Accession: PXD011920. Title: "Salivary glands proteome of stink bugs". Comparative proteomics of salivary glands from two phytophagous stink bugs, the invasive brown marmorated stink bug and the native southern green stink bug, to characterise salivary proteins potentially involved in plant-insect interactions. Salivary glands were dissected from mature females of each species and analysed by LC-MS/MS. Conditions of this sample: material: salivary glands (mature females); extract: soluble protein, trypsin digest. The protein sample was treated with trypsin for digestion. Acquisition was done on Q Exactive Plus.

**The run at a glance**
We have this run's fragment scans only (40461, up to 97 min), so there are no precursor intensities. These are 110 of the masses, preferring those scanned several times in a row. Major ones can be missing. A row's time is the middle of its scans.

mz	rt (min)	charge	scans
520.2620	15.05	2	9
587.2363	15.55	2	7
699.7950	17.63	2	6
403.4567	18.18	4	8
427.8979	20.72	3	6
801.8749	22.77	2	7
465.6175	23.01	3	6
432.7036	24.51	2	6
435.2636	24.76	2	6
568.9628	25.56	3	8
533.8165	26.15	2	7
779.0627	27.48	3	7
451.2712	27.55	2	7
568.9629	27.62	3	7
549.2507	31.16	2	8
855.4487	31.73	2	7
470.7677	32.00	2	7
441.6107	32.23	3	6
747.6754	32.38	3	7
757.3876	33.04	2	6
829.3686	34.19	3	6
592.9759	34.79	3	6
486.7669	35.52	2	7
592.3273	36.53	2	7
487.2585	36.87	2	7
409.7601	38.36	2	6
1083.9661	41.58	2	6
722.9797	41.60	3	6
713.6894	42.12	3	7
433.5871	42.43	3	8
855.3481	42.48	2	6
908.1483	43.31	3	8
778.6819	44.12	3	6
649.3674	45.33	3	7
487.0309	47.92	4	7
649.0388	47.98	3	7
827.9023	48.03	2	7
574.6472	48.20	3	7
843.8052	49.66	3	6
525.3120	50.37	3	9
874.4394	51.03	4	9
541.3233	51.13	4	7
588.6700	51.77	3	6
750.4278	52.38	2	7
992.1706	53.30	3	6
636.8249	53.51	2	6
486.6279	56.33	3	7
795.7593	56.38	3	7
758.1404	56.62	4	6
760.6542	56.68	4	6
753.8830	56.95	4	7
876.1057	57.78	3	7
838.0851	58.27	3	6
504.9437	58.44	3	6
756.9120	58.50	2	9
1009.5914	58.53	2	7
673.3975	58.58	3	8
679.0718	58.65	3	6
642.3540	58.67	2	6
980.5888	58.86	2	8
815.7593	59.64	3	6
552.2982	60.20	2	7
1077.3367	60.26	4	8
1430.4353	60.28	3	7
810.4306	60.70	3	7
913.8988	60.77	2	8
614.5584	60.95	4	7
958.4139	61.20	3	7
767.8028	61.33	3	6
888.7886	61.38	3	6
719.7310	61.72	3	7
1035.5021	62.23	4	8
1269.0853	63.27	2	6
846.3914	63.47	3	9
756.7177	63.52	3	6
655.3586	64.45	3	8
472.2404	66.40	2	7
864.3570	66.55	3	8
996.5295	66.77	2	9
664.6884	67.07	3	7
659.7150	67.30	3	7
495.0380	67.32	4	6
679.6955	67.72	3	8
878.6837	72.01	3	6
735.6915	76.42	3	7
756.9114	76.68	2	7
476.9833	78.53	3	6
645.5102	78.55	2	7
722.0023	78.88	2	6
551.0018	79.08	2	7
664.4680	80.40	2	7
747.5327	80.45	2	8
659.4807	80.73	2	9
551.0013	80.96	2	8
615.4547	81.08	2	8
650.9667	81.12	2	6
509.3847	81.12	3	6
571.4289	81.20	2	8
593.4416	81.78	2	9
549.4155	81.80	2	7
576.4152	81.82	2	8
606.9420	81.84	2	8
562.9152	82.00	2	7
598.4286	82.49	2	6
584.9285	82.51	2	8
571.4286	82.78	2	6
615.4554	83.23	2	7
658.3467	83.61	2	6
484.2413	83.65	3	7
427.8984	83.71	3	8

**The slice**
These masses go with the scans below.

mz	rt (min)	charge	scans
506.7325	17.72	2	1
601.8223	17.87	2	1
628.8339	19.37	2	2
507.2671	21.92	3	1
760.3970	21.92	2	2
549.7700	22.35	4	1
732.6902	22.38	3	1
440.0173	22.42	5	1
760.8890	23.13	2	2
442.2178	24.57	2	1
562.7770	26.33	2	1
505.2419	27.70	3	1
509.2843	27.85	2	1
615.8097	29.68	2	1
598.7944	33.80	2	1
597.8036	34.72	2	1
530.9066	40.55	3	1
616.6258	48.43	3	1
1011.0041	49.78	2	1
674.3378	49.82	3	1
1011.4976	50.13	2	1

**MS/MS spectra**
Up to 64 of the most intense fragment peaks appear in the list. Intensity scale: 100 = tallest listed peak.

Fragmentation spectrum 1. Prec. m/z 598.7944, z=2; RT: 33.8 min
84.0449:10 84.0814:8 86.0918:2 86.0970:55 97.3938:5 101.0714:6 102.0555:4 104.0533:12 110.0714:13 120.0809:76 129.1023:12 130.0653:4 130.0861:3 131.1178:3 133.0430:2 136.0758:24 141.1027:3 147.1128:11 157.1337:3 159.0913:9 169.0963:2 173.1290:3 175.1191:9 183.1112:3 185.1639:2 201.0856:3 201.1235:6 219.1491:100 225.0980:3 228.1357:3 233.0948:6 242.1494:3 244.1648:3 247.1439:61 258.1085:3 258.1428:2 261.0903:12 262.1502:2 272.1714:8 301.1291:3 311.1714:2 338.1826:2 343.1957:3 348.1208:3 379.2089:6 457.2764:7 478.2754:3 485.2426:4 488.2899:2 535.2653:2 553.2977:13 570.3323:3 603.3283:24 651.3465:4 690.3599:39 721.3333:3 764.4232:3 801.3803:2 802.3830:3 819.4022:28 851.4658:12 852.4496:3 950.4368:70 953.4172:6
Suggested sequence: FVMESPMISR, almost certain
Fragment matches: 175.12 y1; 262.15 y2; 603.33 y5; 690.36 y6; 819.40 y7; 950.44 y8; 247.14 b2; 802.38 y7-17; 219.15 a2; 173.13 internal IS-28; 183.11 internal IS-18; 201.12 internal IS; 233.09 internal ME-28; 261.09 internal ME; 348.12 internal MES; 84.04 immonium E-18; 86.10 immonium L/I; 102.06 immonium E; 104.05 immonium M; 120.08 immonium F

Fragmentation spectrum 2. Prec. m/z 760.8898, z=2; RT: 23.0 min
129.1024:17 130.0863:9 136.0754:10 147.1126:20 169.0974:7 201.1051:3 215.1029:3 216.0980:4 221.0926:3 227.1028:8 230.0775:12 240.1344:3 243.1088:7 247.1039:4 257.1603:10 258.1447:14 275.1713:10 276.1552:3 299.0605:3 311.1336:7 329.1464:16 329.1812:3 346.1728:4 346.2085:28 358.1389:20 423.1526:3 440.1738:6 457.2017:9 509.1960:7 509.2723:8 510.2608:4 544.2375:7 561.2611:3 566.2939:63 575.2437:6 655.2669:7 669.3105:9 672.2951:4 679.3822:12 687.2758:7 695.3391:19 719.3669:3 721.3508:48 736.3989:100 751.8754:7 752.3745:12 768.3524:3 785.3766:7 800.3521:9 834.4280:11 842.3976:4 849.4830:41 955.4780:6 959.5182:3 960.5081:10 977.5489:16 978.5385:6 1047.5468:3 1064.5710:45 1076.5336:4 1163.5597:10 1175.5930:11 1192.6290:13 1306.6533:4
Suggested sequence: VN[+0.9840]NQSQIGIGYAQK, almost certain
Fragment matches: 147.11 y1; 275.17 y2; 346.21 y3; 509.27 y4; 566.29 y5; 679.38 y6; 736.40 y7; 849.48 y8; 977.55 y9; 1064.57 y10; 1192.63 y11; 215.10 b2; 329.15 b3; 457.20 b4; 544.24 b5; 672.30 b6; 785.38 b7; 842.40 b8; 955.48 b9; 129.10 y1-18; 130.09 y1-17; 257.16 y2-18; 258.14 y2-17; 329.18 y3-17; 719.37 y7-17; 960.51 y9-17; 1047.55 y10-17; 1175.59 y11-17; 311.13 b3-18; 440.17 b4-17; 655.27 b6-17; 768.35 b7-17; 751.88 parent-18^2+; 752.37 parent-17^2+; 216.10 internal QS; 221.09 internal GY; 230.08 internal N[+0.9840]N; 243.11 internal NQ; 136.08 immonium Y

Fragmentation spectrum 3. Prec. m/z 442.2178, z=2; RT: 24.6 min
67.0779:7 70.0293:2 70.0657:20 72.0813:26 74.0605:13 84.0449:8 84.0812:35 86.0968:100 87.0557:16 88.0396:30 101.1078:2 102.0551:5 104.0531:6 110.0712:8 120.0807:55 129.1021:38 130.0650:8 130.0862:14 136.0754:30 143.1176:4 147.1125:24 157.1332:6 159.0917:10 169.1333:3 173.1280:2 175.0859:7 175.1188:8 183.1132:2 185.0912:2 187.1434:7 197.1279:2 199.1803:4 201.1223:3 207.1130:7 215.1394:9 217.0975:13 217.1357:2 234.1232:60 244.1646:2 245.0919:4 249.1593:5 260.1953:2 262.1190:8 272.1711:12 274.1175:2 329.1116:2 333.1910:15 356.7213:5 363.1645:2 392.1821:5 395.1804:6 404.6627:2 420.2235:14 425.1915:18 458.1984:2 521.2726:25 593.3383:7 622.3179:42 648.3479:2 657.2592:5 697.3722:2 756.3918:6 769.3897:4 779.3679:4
Suggested sequence: NFTTSWK, almost certain
Fragment matches: 147.11 y1; 333.19 y2; 420.22 y3; 521.27 y4; 622.32 y5; 769.39 y6; 262.12 b2; 363.16 b3; 129.10 y1-18; 130.09 y1-17; 245.09 b2-17; 87.06 a1; 234.12 a2; 74.06 immonium T; 84.08 immonium K-17; 101.11 immonium K; 120.08 immonium F; 159.09 immonium W

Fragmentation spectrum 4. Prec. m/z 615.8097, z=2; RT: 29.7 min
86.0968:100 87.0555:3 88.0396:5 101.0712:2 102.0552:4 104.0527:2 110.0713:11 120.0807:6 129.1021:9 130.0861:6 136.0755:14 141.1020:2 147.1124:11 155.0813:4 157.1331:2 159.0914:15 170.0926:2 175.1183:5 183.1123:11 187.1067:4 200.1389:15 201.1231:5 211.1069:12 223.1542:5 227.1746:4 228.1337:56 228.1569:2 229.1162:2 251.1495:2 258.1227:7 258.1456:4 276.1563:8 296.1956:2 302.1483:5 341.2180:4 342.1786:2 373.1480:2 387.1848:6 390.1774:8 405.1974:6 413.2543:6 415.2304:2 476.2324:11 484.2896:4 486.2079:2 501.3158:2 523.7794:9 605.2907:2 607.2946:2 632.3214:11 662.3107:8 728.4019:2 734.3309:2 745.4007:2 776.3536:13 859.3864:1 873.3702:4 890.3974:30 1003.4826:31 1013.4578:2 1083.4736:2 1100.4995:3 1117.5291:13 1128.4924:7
Suggested sequence: ININNWAEEK, almost certain
Fragment matches: 147.11 y1; 276.16 y2; 405.20 y3; 476.23 y4; 662.31 y5; 776.35 y6; 890.40 y7; 1003.48 y8; 1117.53 y9; 228.13 b2; 341.22 b3; 129.10 y1-18; 130.09 y1-17; 258.15 y2-18; 387.18 y3-18; 873.37 y7-17; 1100.50 y9-17; 211.11 b2-17; 200.14 a2; 607.29 parent-17^2+; 258.12 internal WA; 342.18 internal NIN; 486.21 internal NNWA; 86.10 immonium L/I; 87.06 immonium N; 102.06 immonium E; 159.09 immonium W

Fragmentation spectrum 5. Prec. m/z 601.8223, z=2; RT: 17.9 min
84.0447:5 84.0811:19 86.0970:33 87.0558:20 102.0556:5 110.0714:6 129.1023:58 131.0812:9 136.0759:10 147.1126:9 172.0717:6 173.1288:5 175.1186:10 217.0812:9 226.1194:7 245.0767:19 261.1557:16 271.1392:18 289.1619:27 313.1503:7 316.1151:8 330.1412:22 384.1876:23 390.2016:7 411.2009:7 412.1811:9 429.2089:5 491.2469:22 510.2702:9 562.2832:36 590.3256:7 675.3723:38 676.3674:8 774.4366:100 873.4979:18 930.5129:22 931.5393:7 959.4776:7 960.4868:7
Suggested sequence: ASNGVVLATENK, highly likely / ASNGVVIATENK, less likely
Fragment matches (best match): 147.11 y1; 261.16 y2; 390.20 y3; 491.25 y4; 562.28 y5; 675.37 y6; 774.44 y7; 873.50 y8; 330.14 b4; 429.21 b5; 129.10 y1-18; 411.20 b5-18; 412.18 b5-17; 510.27 b6-18; 131.08 a2; 172.07 internal NG; 271.14 internal NGV; 84.04 immonium E-18; 84.08 immonium K-17; 86.10 immonium L/I; 87.06 immonium N; 102.06 immonium E

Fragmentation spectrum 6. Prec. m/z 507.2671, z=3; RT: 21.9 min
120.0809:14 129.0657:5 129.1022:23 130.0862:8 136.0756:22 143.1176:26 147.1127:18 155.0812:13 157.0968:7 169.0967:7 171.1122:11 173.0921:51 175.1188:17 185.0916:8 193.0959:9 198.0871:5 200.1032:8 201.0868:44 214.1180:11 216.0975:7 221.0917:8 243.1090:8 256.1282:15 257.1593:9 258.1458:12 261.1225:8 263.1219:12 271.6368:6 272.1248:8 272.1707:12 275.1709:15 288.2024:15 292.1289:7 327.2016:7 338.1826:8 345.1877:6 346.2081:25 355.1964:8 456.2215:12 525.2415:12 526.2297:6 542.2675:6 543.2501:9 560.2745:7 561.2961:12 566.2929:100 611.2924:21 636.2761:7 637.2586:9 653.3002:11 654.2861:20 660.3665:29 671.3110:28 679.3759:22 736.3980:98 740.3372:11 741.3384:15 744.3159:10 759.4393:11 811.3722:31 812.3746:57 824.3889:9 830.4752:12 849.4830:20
Against scan 2, this peptide measures about 0.99 Da lighter. Shared peaks include that scan's y1, y2, y3, y5, y6, y7 and y8. Shifted by that mass: scan 2's b2 to 214.12, b4 to 456.22, b5 to 543.25, b6 to 671.31.
Suggested sequence: VNNQSQIGIGYAQK, almost certain
Fragment matches: 147.11 y1; 275.17 y2; 346.21 y3; 566.29 y5; 679.38 y6; 736.40 y7; 849.48 y8; 214.12 b2; 456.22 b4; 543.25 b5; 671.31 b6; 129.10 y1-18; 130.09 y1-17; 257.16 y2-18; 258.15 y2-17; 525.24 b5-18; 526.23 b5-17; 653.30 b6-18; 654.29 b6-17; 824.39 b8-17; 143.12 internal IG-28; 171.11 internal IG; 193.10 internal GY-28; 198.09 internal QS-18; 200.10 internal AQ; 216.10 internal QS; 221.09 internal GY; 243.11 internal NQ; 292.13 internal GYA; 136.08 immonium Y
Probable co-eluting peptide: AEAESWYR (2+), giving 175.12 y1; 201.09 b2; 272.12 b3; 338.18 y2; 611.29 y4; 740.34 y5; 811.37 y6

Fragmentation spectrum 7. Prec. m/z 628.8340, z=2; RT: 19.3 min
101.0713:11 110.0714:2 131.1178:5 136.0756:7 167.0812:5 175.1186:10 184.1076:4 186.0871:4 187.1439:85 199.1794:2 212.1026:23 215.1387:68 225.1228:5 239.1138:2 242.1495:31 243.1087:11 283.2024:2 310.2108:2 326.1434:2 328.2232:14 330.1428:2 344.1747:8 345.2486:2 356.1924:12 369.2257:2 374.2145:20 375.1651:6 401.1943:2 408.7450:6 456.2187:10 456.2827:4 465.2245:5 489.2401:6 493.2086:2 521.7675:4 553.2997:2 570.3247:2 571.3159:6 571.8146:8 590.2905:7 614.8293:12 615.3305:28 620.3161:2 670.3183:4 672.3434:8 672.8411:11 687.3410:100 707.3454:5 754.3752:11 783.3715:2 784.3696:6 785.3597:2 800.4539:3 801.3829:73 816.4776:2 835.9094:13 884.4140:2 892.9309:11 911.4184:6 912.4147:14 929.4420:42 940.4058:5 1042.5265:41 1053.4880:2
Suggested sequence: TIIQNPTDAQR, almost certain
Fragment matches: 175.12 y1; 374.21 y3; 489.24 y4; 590.29 y5; 687.34 y6; 344.17 y6^2+; 801.38 y7; 401.19 y7^2+; 929.44 y8; 465.22 y8^2+; 1042.53 y9; 521.77 y9^2+; 215.14 b2; 328.22 b3; 456.28 b4; 570.32 b5; 670.32 y6-17; 783.37 y7-18; 912.41 y8-17; 456.22 y8-18^2+; 310.21 b3-18; 553.30 b5-17; 187.14 a2; 620.32 parent-17^2+; 184.11 internal NP-28; 212.10 internal NP; 242.15 internal IQ; 243.11 internal QN; 356.19 internal IQN; 101.07 immonium Q

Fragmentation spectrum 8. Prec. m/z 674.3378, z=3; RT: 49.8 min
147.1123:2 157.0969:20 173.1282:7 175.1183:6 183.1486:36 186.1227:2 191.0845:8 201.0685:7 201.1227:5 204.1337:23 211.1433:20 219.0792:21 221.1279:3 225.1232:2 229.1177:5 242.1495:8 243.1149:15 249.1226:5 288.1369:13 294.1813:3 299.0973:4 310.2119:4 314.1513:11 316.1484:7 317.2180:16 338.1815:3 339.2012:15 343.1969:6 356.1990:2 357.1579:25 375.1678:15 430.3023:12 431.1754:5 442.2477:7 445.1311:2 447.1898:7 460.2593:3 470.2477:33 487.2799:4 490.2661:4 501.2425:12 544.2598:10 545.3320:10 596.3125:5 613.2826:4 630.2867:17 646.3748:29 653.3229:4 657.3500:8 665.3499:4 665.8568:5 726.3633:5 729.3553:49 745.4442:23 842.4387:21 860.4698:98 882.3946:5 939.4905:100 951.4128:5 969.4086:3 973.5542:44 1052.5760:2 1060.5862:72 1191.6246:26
Suggested sequence: IQTFYNDSLPIVEYYR, almost certain
Fragment matches: 175.12 y1; 338.18 y2; 501.24 y3; 630.29 y4; 729.36 y5; 842.44 y6; 939.49 y7; 470.25 y7^2+; 1052.58 y8; 242.15 b2; 343.20 b3; 490.27 b4; 653.32 b5; 882.39 b7; 225.12 b2-17; 951.41 b8-18; 310.21 internal PIV; 316.15 internal DSL
Probable co-eluting peptide: GVMSIDVTDLLGK (2+), giving 147.11 y1; 157.10 b2; 204.13 y2; 288.14 b3; 317.22 y3; 375.17 b4; 430.30 y4; 545.33 y5; 646.37 y6; 745.44 y7; 860.47 y8; 973.55 y9; 1060.59 y10; 1191.62 y11

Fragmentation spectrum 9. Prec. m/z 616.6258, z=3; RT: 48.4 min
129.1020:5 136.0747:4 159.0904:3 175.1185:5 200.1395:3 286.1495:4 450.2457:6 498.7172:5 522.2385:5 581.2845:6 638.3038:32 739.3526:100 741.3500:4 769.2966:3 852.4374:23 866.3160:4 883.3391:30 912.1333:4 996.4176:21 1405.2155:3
Suggested sequence: KDFMSC[+57.0215]NLITGMFQR, almost certain
Fragment matches: 175.12 y1; 450.25 y3; 581.28 y4; 638.30 y5; 739.35 y6; 852.44 y7; 522.24 b4; 769.30 b6; 883.34 b7; 996.42 b8; 498.72 b8^2+; 286.15 y2-17; 866.32 b7-17

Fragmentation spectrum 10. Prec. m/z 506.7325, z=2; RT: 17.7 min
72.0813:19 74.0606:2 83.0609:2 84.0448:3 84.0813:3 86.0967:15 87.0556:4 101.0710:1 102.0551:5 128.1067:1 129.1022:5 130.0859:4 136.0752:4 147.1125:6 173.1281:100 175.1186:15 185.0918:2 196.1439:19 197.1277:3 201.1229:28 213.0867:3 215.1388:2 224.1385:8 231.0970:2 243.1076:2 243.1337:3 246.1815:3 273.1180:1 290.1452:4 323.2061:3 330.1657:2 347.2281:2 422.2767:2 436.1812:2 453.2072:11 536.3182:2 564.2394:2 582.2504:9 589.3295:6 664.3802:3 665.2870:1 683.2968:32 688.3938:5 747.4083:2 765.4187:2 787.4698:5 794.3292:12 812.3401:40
Suggested sequence: SLETEYDR, almost certain
Fragment matches: 175.12 y1; 290.15 y2; 453.21 y3; 582.25 y4; 683.30 y5; 812.34 y6; 201.12 b2; 330.17 b3; 273.12 y2-17; 436.18 y3-17; 564.24 y4-18; 665.29 y5-18; 794.33 y6-18; 173.13 a2; 213.09 internal ET-18; 215.14 internal LE-28; 231.10 internal ET; 243.13 internal LE; 74.06 immonium T; 84.04 immonium E-18; 86.10 immonium L/I; 102.06 immonium E; 136.08 immonium Y

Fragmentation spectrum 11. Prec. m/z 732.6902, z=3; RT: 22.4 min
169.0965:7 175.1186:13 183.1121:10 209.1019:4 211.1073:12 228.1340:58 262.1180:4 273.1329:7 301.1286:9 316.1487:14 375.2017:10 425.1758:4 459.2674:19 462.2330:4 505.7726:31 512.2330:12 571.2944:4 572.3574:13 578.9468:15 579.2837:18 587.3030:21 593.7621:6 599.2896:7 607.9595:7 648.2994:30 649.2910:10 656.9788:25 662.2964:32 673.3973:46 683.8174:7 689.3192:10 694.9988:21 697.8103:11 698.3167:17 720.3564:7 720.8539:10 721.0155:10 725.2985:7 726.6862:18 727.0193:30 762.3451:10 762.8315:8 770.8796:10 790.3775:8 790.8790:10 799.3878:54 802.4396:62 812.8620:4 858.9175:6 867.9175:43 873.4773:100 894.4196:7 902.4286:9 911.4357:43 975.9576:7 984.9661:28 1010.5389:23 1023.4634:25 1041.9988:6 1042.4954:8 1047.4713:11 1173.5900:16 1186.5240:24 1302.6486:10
Suggested sequence: LNFSHGTHEYHAETIANVR, almost certain
Fragment matches: 175.12 y1; 459.27 y4; 572.36 y5; 673.40 y6; 802.44 y7; 873.48 y8; 1010.54 y9; 505.77 y9^2+; 1173.59 y10; 587.30 y10^2+; 1302.65 y11; 720.36 y12^2+; 770.88 y13^2+; 799.39 y14^2+; 867.92 y15^2+; 911.44 y16^2+; 607.96 y16^3+; 984.97 y17^2+; 656.98 y17^3+; 1042.00 y18^2+; 695.00 y18^3+; 228.13 b2; 375.20 b3; 462.23 b4; 599.29 b5; 894.42 b8; 1023.46 b9; 512.23 b9^2+; 1186.52 b10; 593.76 b10^2+; 662.30 b11^2+; 697.81 b12^2+; 762.35 b13^2+; 812.86 b14^2+; 790.38 y14-18^2+; 790.88 y14-17^2+; 858.92 y15-18^2+; 902.43 y16-18^2+; 975.96 y17-18^2+; 211.11 b2-17; 571.29 a5; 726.69 parent-18^3+; 727.02 parent-17^3+; 209.10 internal HA; 262.12 internal NF; 273.13 internal YH-28; 301.13 internal YH; 425.18 internal GTHE; 698.32 b12^2+ isotope; 720.85 y12^2+ isotope; 1042.50 y18^2+ isotope

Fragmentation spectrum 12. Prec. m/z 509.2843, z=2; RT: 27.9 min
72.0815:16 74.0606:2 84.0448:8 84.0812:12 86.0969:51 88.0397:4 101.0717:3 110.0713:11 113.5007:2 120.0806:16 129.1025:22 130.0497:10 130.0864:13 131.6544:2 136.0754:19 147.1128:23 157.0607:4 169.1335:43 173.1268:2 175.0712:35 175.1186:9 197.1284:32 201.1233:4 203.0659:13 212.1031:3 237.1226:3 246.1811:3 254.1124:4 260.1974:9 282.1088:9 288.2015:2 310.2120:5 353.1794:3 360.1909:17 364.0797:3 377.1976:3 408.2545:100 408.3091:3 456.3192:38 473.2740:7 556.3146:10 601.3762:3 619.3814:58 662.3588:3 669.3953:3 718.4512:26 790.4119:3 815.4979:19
Suggested sequence: DSPVYPVIK, almost certain
Fragment matches: 147.11 y1; 260.20 y2; 456.32 y4; 619.38 y5; 718.45 y6; 815.50 y7; 408.25 y7^2+; 203.07 b2; 129.10 y1-18; 130.09 y1-17; 282.11 b3-18; 88.04 a1; 175.07 a2; 169.13 internal PV-28; 197.13 internal PV; 310.21 internal PVI; 360.19 internal PVY; 473.27 internal YPVI; 556.31 internal PVYPV; 669.40 internal PVYPVI; 72.08 immonium V; 84.08 immonium K-17; 86.10 immonium L/I; 136.08 immonium Y

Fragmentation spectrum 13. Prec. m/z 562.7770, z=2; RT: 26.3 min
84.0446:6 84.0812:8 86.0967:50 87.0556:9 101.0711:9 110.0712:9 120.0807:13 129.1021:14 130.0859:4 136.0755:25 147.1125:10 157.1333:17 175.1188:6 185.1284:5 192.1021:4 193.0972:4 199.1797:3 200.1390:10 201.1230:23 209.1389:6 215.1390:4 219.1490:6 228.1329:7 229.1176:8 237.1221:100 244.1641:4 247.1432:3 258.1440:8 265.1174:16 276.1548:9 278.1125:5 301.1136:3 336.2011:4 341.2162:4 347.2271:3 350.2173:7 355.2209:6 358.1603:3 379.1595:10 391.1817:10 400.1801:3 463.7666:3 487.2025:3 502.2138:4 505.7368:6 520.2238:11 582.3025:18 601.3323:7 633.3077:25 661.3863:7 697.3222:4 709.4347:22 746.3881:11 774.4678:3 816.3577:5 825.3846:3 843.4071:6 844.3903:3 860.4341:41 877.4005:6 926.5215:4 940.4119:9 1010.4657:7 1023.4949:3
Suggested sequence: TYNILEDEK, almost certain
Fragment matches: 147.11 y1; 276.15 y2; 391.18 y3; 520.22 y4; 633.31 y5; 746.39 y6; 860.43 y7; 1023.49 y8; 265.12 b2; 379.16 b3; 129.10 y1-18; 130.09 y1-17; 258.14 y2-18; 502.21 y4-18; 843.41 y7-17; 237.12 a2; 200.14 internal NI-28; 228.13 internal NI; 278.11 internal YN; 341.22 internal NIL; 358.16 internal LED; 487.20 internal LEDE; 84.04 immonium E-18; 84.08 immonium K-17; 86.10 immonium L/I; 87.06 immonium N; 136.08 immonium Y

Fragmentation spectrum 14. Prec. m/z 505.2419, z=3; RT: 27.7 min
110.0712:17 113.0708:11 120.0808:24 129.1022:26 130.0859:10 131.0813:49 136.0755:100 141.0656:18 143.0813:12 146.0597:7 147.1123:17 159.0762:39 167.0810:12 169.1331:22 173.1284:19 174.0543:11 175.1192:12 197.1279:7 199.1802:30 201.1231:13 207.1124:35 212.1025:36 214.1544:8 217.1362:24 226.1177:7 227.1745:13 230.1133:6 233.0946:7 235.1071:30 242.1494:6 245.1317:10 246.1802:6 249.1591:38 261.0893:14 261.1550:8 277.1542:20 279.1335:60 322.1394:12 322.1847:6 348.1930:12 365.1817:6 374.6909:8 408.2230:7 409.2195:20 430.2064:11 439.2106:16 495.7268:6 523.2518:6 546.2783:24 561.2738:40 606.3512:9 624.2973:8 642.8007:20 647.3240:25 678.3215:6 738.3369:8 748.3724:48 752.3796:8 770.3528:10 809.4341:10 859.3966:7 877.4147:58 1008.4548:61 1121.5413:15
Suggested sequence: ASAYLME[+14.0157]TAH[+15.9949]SFR, highly likely
Fragment matches: 175.12 y1; 322.18 y2; 409.22 y3; 877.41 y7; 439.21 y7^2+; 1008.45 y8; 1121.54 y9; 561.27 y9^2+; 642.80 y10^2+; 678.32 y11^2+; 159.08 b2; 230.11 b3; 859.40 y7-18; 430.21 y7-18^2+; 495.73 y8-18^2+; 141.07 b2-18; 212.10 b3-18; 131.08 a2; 207.11 internal AY-28; 217.14 internal LM-28; 235.11 internal AY; 245.13 internal LM; 249.16 internal YL-28; 277.15 internal YL; 322.14 internal SAY; 348.19 internal AYL; 110.07 immonium H; 120.08 immonium F; 136.08 immonium Y

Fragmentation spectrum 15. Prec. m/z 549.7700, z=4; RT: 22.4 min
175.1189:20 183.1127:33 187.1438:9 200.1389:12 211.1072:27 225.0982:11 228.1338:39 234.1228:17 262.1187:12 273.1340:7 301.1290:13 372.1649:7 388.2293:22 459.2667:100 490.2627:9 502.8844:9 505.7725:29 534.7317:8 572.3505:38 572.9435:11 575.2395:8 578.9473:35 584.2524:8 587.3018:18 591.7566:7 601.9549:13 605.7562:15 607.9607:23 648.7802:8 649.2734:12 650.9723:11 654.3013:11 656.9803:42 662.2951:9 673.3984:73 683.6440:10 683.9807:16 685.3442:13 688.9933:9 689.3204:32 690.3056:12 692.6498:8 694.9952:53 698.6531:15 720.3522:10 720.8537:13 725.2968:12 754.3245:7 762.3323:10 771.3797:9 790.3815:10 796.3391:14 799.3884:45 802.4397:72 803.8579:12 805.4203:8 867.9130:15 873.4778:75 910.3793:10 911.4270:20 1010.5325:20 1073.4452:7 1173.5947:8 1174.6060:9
The same neutral mass as scan 11, in a different charge state and at about the same time. Shared peaks include scan 11's y10^2+, y12^2+, y14^2+, y15^2+, y16^2+, y16^3+, y17^3+ and y18^3+.
Suggested sequence: LNFSHGTHEYHAETIANVR, almost certain
Fragment matches: 175.12 y1; 388.23 y3; 459.27 y4; 572.35 y5; 673.40 y6; 802.44 y7; 873.48 y8; 1010.53 y9; 505.77 y9^2+; 1173.59 y10; 587.30 y10^2+; 720.35 y12^2+; 799.39 y14^2+; 867.91 y15^2+; 578.95 y15^3+; 911.43 y16^2+; 607.96 y16^3+; 656.98 y17^3+; 695.00 y18^3+; 228.13 b2; 662.30 b11^2+; 762.33 b13^2+; 790.38 y14-18^2+; 211.11 b2-17; 803.86 b14-18^2+; 200.14 a2; 225.10 internal SH; 234.12 internal NF-28; 262.12 internal NF; 273.13 internal YH-28; 301.13 internal YH; 372.16 internal FSH; 720.85 y12^2+ isotope; 1174.61 y10 isotope

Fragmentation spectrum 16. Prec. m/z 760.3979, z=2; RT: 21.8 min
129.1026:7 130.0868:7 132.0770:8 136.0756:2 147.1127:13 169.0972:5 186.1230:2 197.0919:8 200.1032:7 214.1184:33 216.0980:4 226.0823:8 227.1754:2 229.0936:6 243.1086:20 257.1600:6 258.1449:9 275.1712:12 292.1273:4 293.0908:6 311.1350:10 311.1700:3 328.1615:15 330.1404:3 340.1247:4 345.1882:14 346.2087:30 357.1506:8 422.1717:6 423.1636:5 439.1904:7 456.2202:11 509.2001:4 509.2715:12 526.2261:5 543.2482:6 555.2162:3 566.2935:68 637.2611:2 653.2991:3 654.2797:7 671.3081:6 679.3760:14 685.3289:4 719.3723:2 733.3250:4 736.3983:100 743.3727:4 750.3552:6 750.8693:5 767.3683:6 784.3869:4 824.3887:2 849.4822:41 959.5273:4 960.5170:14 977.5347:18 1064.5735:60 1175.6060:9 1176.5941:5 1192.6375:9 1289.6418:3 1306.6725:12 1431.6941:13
Same neutral mass as scan 6, in a different charge state and at about the same time. Recurring here: scan 6's b6, y1, y2, y3, y5, y6, y7 and y8.
Suggested sequence: VNNQSQIGIGYAQK, almost certain
Fragment matches: 147.11 y1; 275.17 y2; 346.21 y3; 509.27 y4; 566.29 y5; 679.38 y6; 736.40 y7; 849.48 y8; 977.53 y9; 1064.57 y10; 1192.64 y11; 1306.67 y12; 214.12 b2; 328.16 b3; 456.22 b4; 543.25 b5; 671.31 b6; 784.39 b7; 129.10 y1-18; 130.09 y1-17; 257.16 y2-18; 258.14 y2-17; 719.37 y7-17; 960.52 y9-17; 1175.61 y11-17; 1289.64 y12-17; 197.09 b2-17; 311.14 b3-17; 439.19 b4-17; 526.23 b5-17; 653.30 b6-18; 654.28 b6-17; 767.37 b7-17; 824.39 b8-17; 186.12 a2; 200.10 internal AQ; 216.10 internal QS; 229.09 internal NN; 243.11 internal NQ; 292.13 internal GYA; 330.14 internal NQS; 357.15 internal NNQ; 136.08 immonium Y

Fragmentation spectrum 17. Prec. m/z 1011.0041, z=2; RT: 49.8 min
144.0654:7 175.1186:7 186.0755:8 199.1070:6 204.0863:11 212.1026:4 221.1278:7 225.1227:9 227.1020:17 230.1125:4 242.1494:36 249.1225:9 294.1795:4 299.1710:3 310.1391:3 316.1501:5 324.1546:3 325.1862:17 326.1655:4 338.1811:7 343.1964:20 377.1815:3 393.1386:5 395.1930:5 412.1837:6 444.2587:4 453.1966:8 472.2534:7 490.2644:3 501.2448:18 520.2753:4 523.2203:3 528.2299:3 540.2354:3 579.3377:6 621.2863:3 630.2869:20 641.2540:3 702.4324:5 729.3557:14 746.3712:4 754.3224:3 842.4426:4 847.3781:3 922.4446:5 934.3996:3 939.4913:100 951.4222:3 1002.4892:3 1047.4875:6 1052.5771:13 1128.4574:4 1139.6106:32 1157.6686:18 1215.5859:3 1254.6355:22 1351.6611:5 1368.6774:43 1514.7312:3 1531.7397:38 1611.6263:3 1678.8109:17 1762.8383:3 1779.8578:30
The same neutral mass as scan 8, at another charge and at about the same time. The peaks in common include that scan's y1, y2, y3, y4, y5, y6, y7 and y8.
Suggested sequence: IQTFYNDSLPIVEYYR, almost certain
Fragment matches: 175.12 y1; 338.18 y2; 501.24 y3; 630.29 y4; 729.36 y5; 842.44 y6; 939.49 y7; 1052.58 y8; 1139.61 y9; 1254.64 y10; 1368.68 y11; 1531.74 y12; 1678.81 y13; 1779.86 y14; 242.15 b2; 343.20 b3; 490.26 b4; 1351.66 y11-17; 1762.84 y14-17; 225.12 b2-17; 325.19 b3-18; 472.25 b4-18; 951.42 b8-18; 1002.49 parent-17^2+; 212.10 internal QT-18; 221.13 internal TF-28; 230.11 internal QT; 249.12 internal TF; 316.15 internal DSL; 377.18 internal QTF; 393.14 internal YND; 412.18 internal TFY

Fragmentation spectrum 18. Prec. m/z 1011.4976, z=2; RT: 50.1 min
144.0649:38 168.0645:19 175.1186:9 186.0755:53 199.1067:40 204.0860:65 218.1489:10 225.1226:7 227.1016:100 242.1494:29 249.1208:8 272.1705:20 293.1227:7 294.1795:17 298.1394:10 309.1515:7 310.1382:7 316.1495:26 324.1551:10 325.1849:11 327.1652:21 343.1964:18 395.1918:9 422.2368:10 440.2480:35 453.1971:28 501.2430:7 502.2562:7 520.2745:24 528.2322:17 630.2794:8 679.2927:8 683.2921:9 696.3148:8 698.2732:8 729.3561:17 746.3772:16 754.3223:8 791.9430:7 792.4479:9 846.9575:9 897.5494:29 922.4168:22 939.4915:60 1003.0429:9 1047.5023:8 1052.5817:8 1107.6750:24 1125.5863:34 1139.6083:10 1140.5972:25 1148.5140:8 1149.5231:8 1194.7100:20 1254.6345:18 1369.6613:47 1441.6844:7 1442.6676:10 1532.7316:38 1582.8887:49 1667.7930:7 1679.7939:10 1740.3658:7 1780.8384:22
Compared with scan 17, this peptide measures about 0.99 Da heavier. The peaks in common include scan 17's b3, y1, y3, y5, y7, y8, y9 and y10. Moved by the same mass: scan 17's y11 to 1369.66, y12 to 1532.73, y13 to 1679.79, y14 to 1780.84.
Suggested sequence: IQTFYN[+0.9840]DSLPIVEYYR, almost certain
Fragment matches: 175.12 y1; 501.24 y3; 729.36 y5; 939.49 y7; 1052.58 y8; 1139.61 y9; 1254.63 y10; 1369.66 y11; 1532.73 y12; 1679.79 y13; 1780.84 y14; 242.15 b2; 343.20 b3; 225.12 b2-17; 325.18 b3-18; 1667.79 b14-17; 298.14 internal DSL-18; 316.15 internal DSL

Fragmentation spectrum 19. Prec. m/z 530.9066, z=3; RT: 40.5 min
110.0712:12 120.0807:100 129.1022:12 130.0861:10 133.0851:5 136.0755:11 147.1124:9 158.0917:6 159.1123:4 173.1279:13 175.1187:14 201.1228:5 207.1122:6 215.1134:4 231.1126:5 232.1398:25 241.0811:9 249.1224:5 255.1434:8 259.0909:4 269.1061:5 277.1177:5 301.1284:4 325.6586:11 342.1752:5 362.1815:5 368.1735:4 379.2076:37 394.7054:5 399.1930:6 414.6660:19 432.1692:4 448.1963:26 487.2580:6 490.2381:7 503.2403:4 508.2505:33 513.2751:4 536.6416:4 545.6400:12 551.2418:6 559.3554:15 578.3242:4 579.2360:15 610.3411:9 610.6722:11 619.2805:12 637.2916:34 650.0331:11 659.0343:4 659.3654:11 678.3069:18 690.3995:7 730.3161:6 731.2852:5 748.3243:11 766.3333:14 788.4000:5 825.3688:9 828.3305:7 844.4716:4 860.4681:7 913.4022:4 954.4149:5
Suggested sequence: FYHMVFEEEFGR, almost certain
Fragment matches: 175.12 y1; 232.14 y2; 379.21 y3; 508.25 y4; 637.29 y5; 766.33 y6; 913.40 y7; 448.20 b3; 579.24 b4; 678.31 b5; 825.37 b6; 954.41 b7; 158.09 y1-17; 215.11 y2-17; 362.18 y3-17; 490.24 y4-18; 619.28 y5-18; 748.32 y6-18; 551.24 a4; 241.08 internal EE-18; 249.12 internal FE-28; 259.09 internal EE; 269.11 internal HM; 277.12 internal FE; 301.13 internal YH; 368.17 internal HMV; 432.17 internal YHM; 110.07 immonium H; 120.08 immonium F; 136.08 immonium Y

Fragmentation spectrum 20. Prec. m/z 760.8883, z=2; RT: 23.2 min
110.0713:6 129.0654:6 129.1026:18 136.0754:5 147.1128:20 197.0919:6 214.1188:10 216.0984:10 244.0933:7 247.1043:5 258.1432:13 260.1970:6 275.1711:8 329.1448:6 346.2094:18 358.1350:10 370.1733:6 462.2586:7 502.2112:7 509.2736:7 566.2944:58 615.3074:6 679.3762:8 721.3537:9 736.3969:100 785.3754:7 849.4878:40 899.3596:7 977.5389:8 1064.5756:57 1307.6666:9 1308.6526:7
Same precursor as scan 2 and at about the same time. A modification may sit on another residue here, which would move the fragments between the two sites. Shared peaks include that scan's y3, y4, y5, y6, y7, y8, y9 and y10.
Suggested sequence: VNN[+0.9840]QSQIGIGYAQK, almost certain
Fragment matches: 147.11 y1; 275.17 y2; 346.21 y3; 509.27 y4; 566.29 y5; 679.38 y6; 736.40 y7; 849.49 y8; 977.54 y9; 1064.58 y10; 1307.67 y12; 214.12 b2; 329.14 b3; 785.38 b7; 129.10 y1-18; 258.14 y2-17; 197.09 b2-17; 216.10 internal QS; 244.09 internal N[+0.9840]Q; 358.14 internal NN[+0.9840]Q; 136.08 immonium Y

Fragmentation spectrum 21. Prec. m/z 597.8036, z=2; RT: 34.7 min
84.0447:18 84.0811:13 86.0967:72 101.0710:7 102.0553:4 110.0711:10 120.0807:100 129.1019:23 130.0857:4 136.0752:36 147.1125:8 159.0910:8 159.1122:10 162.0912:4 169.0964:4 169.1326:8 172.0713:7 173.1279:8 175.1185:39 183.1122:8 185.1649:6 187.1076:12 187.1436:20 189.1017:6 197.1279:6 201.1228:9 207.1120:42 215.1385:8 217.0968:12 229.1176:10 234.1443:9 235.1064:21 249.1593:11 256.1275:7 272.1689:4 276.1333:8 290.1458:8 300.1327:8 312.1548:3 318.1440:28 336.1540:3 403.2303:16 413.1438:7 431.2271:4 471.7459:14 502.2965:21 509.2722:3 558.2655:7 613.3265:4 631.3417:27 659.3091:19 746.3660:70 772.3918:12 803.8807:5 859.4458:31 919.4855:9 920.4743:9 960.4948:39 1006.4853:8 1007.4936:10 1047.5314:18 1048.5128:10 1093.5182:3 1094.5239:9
Suggested sequence: VSSFLTYGYR at M+2, highly likely
Fragment matches: 175.12 y1; 558.27 y4; 659.31 y5; 772.39 y6; 919.49 y7; 1006.49 y8; 1093.52 y9; 187.11 b2; 169.10 b2-18; 256.13 b3-18; 159.11 a2; 86.10 immonium L/I; 120.08 immonium F; 136.08 immonium Y; 1007.49 y8 isotope; 1094.52 y9 isotope

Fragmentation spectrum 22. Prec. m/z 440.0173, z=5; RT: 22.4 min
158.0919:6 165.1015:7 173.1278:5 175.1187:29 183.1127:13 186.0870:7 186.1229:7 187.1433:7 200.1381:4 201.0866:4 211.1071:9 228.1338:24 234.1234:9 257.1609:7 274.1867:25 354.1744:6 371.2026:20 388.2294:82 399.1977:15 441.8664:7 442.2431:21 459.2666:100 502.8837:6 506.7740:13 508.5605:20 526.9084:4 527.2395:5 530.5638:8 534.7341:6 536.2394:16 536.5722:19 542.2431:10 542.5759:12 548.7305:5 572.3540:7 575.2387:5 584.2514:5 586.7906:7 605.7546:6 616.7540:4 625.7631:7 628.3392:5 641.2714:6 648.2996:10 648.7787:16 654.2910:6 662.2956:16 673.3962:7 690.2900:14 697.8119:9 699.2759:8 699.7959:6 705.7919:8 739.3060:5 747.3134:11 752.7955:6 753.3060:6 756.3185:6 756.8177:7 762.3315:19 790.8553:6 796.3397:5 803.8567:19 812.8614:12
Same neutral mass as scan 15, in a different charge state and at about the same time. Shared peaks include scan 15's b2, b11^2+, b13^2+, y1, y3, y4, y5 and y6.
Suggested sequence: LNFSHGTHEYHAETIANVR, almost certain
Fragment matches: 175.12 y1; 274.19 y2; 388.23 y3; 459.27 y4; 572.35 y5; 673.40 y6; 228.13 b2; 662.30 b11^2+; 441.87 b11^3+; 697.81 b12^2+; 762.33 b13^2+; 508.56 b13^3+; 812.86 b14^2+; 542.24 b14^3+; 158.09 y1-17; 257.16 y2-17; 371.20 y3-17; 442.24 y4-17; 211.11 b2-17; 803.86 b14-18^2+; 200.14 a2; 186.09 internal AN; 201.09 internal AE; 542.58 b14^3+ isotope

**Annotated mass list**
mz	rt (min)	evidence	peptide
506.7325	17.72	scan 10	SLETEYDR
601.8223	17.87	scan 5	ASNGVVLATENK
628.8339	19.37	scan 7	TIIQNPTDAQR
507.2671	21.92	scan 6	VNNQSQIGIGYAQK
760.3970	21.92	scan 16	VNNQSQIGIGYAQK
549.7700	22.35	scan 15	LNFSHGTHEYHAETIANVR
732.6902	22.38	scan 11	LNFSHGTHEYHAETIANVR
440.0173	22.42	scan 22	LNFSHGTHEYHAETIANVR
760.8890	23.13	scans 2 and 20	VN[+0.9840]NQSQIGIGYAQK
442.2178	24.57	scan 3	NFTTSWK
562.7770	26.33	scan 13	TYNILEDEK
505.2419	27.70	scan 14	ASAYLME[+14.0157]TAH[+15.9949]SFR
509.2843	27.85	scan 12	DSPVYPVIK
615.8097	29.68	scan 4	ININNWAEEK
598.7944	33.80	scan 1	FVMESPMISR
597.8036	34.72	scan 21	VSSFLTYGYR at M+2
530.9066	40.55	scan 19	FYHMVFEEEFGR
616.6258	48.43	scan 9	KDFMSC[+57.0215]NLITGMFQR
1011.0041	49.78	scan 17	IQTFYNDSLPIVEYYR
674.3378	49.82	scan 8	IQTFYNDSLPIVEYYR
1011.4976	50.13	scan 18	IQTFYN[+0.9840]DSLPIVEYYR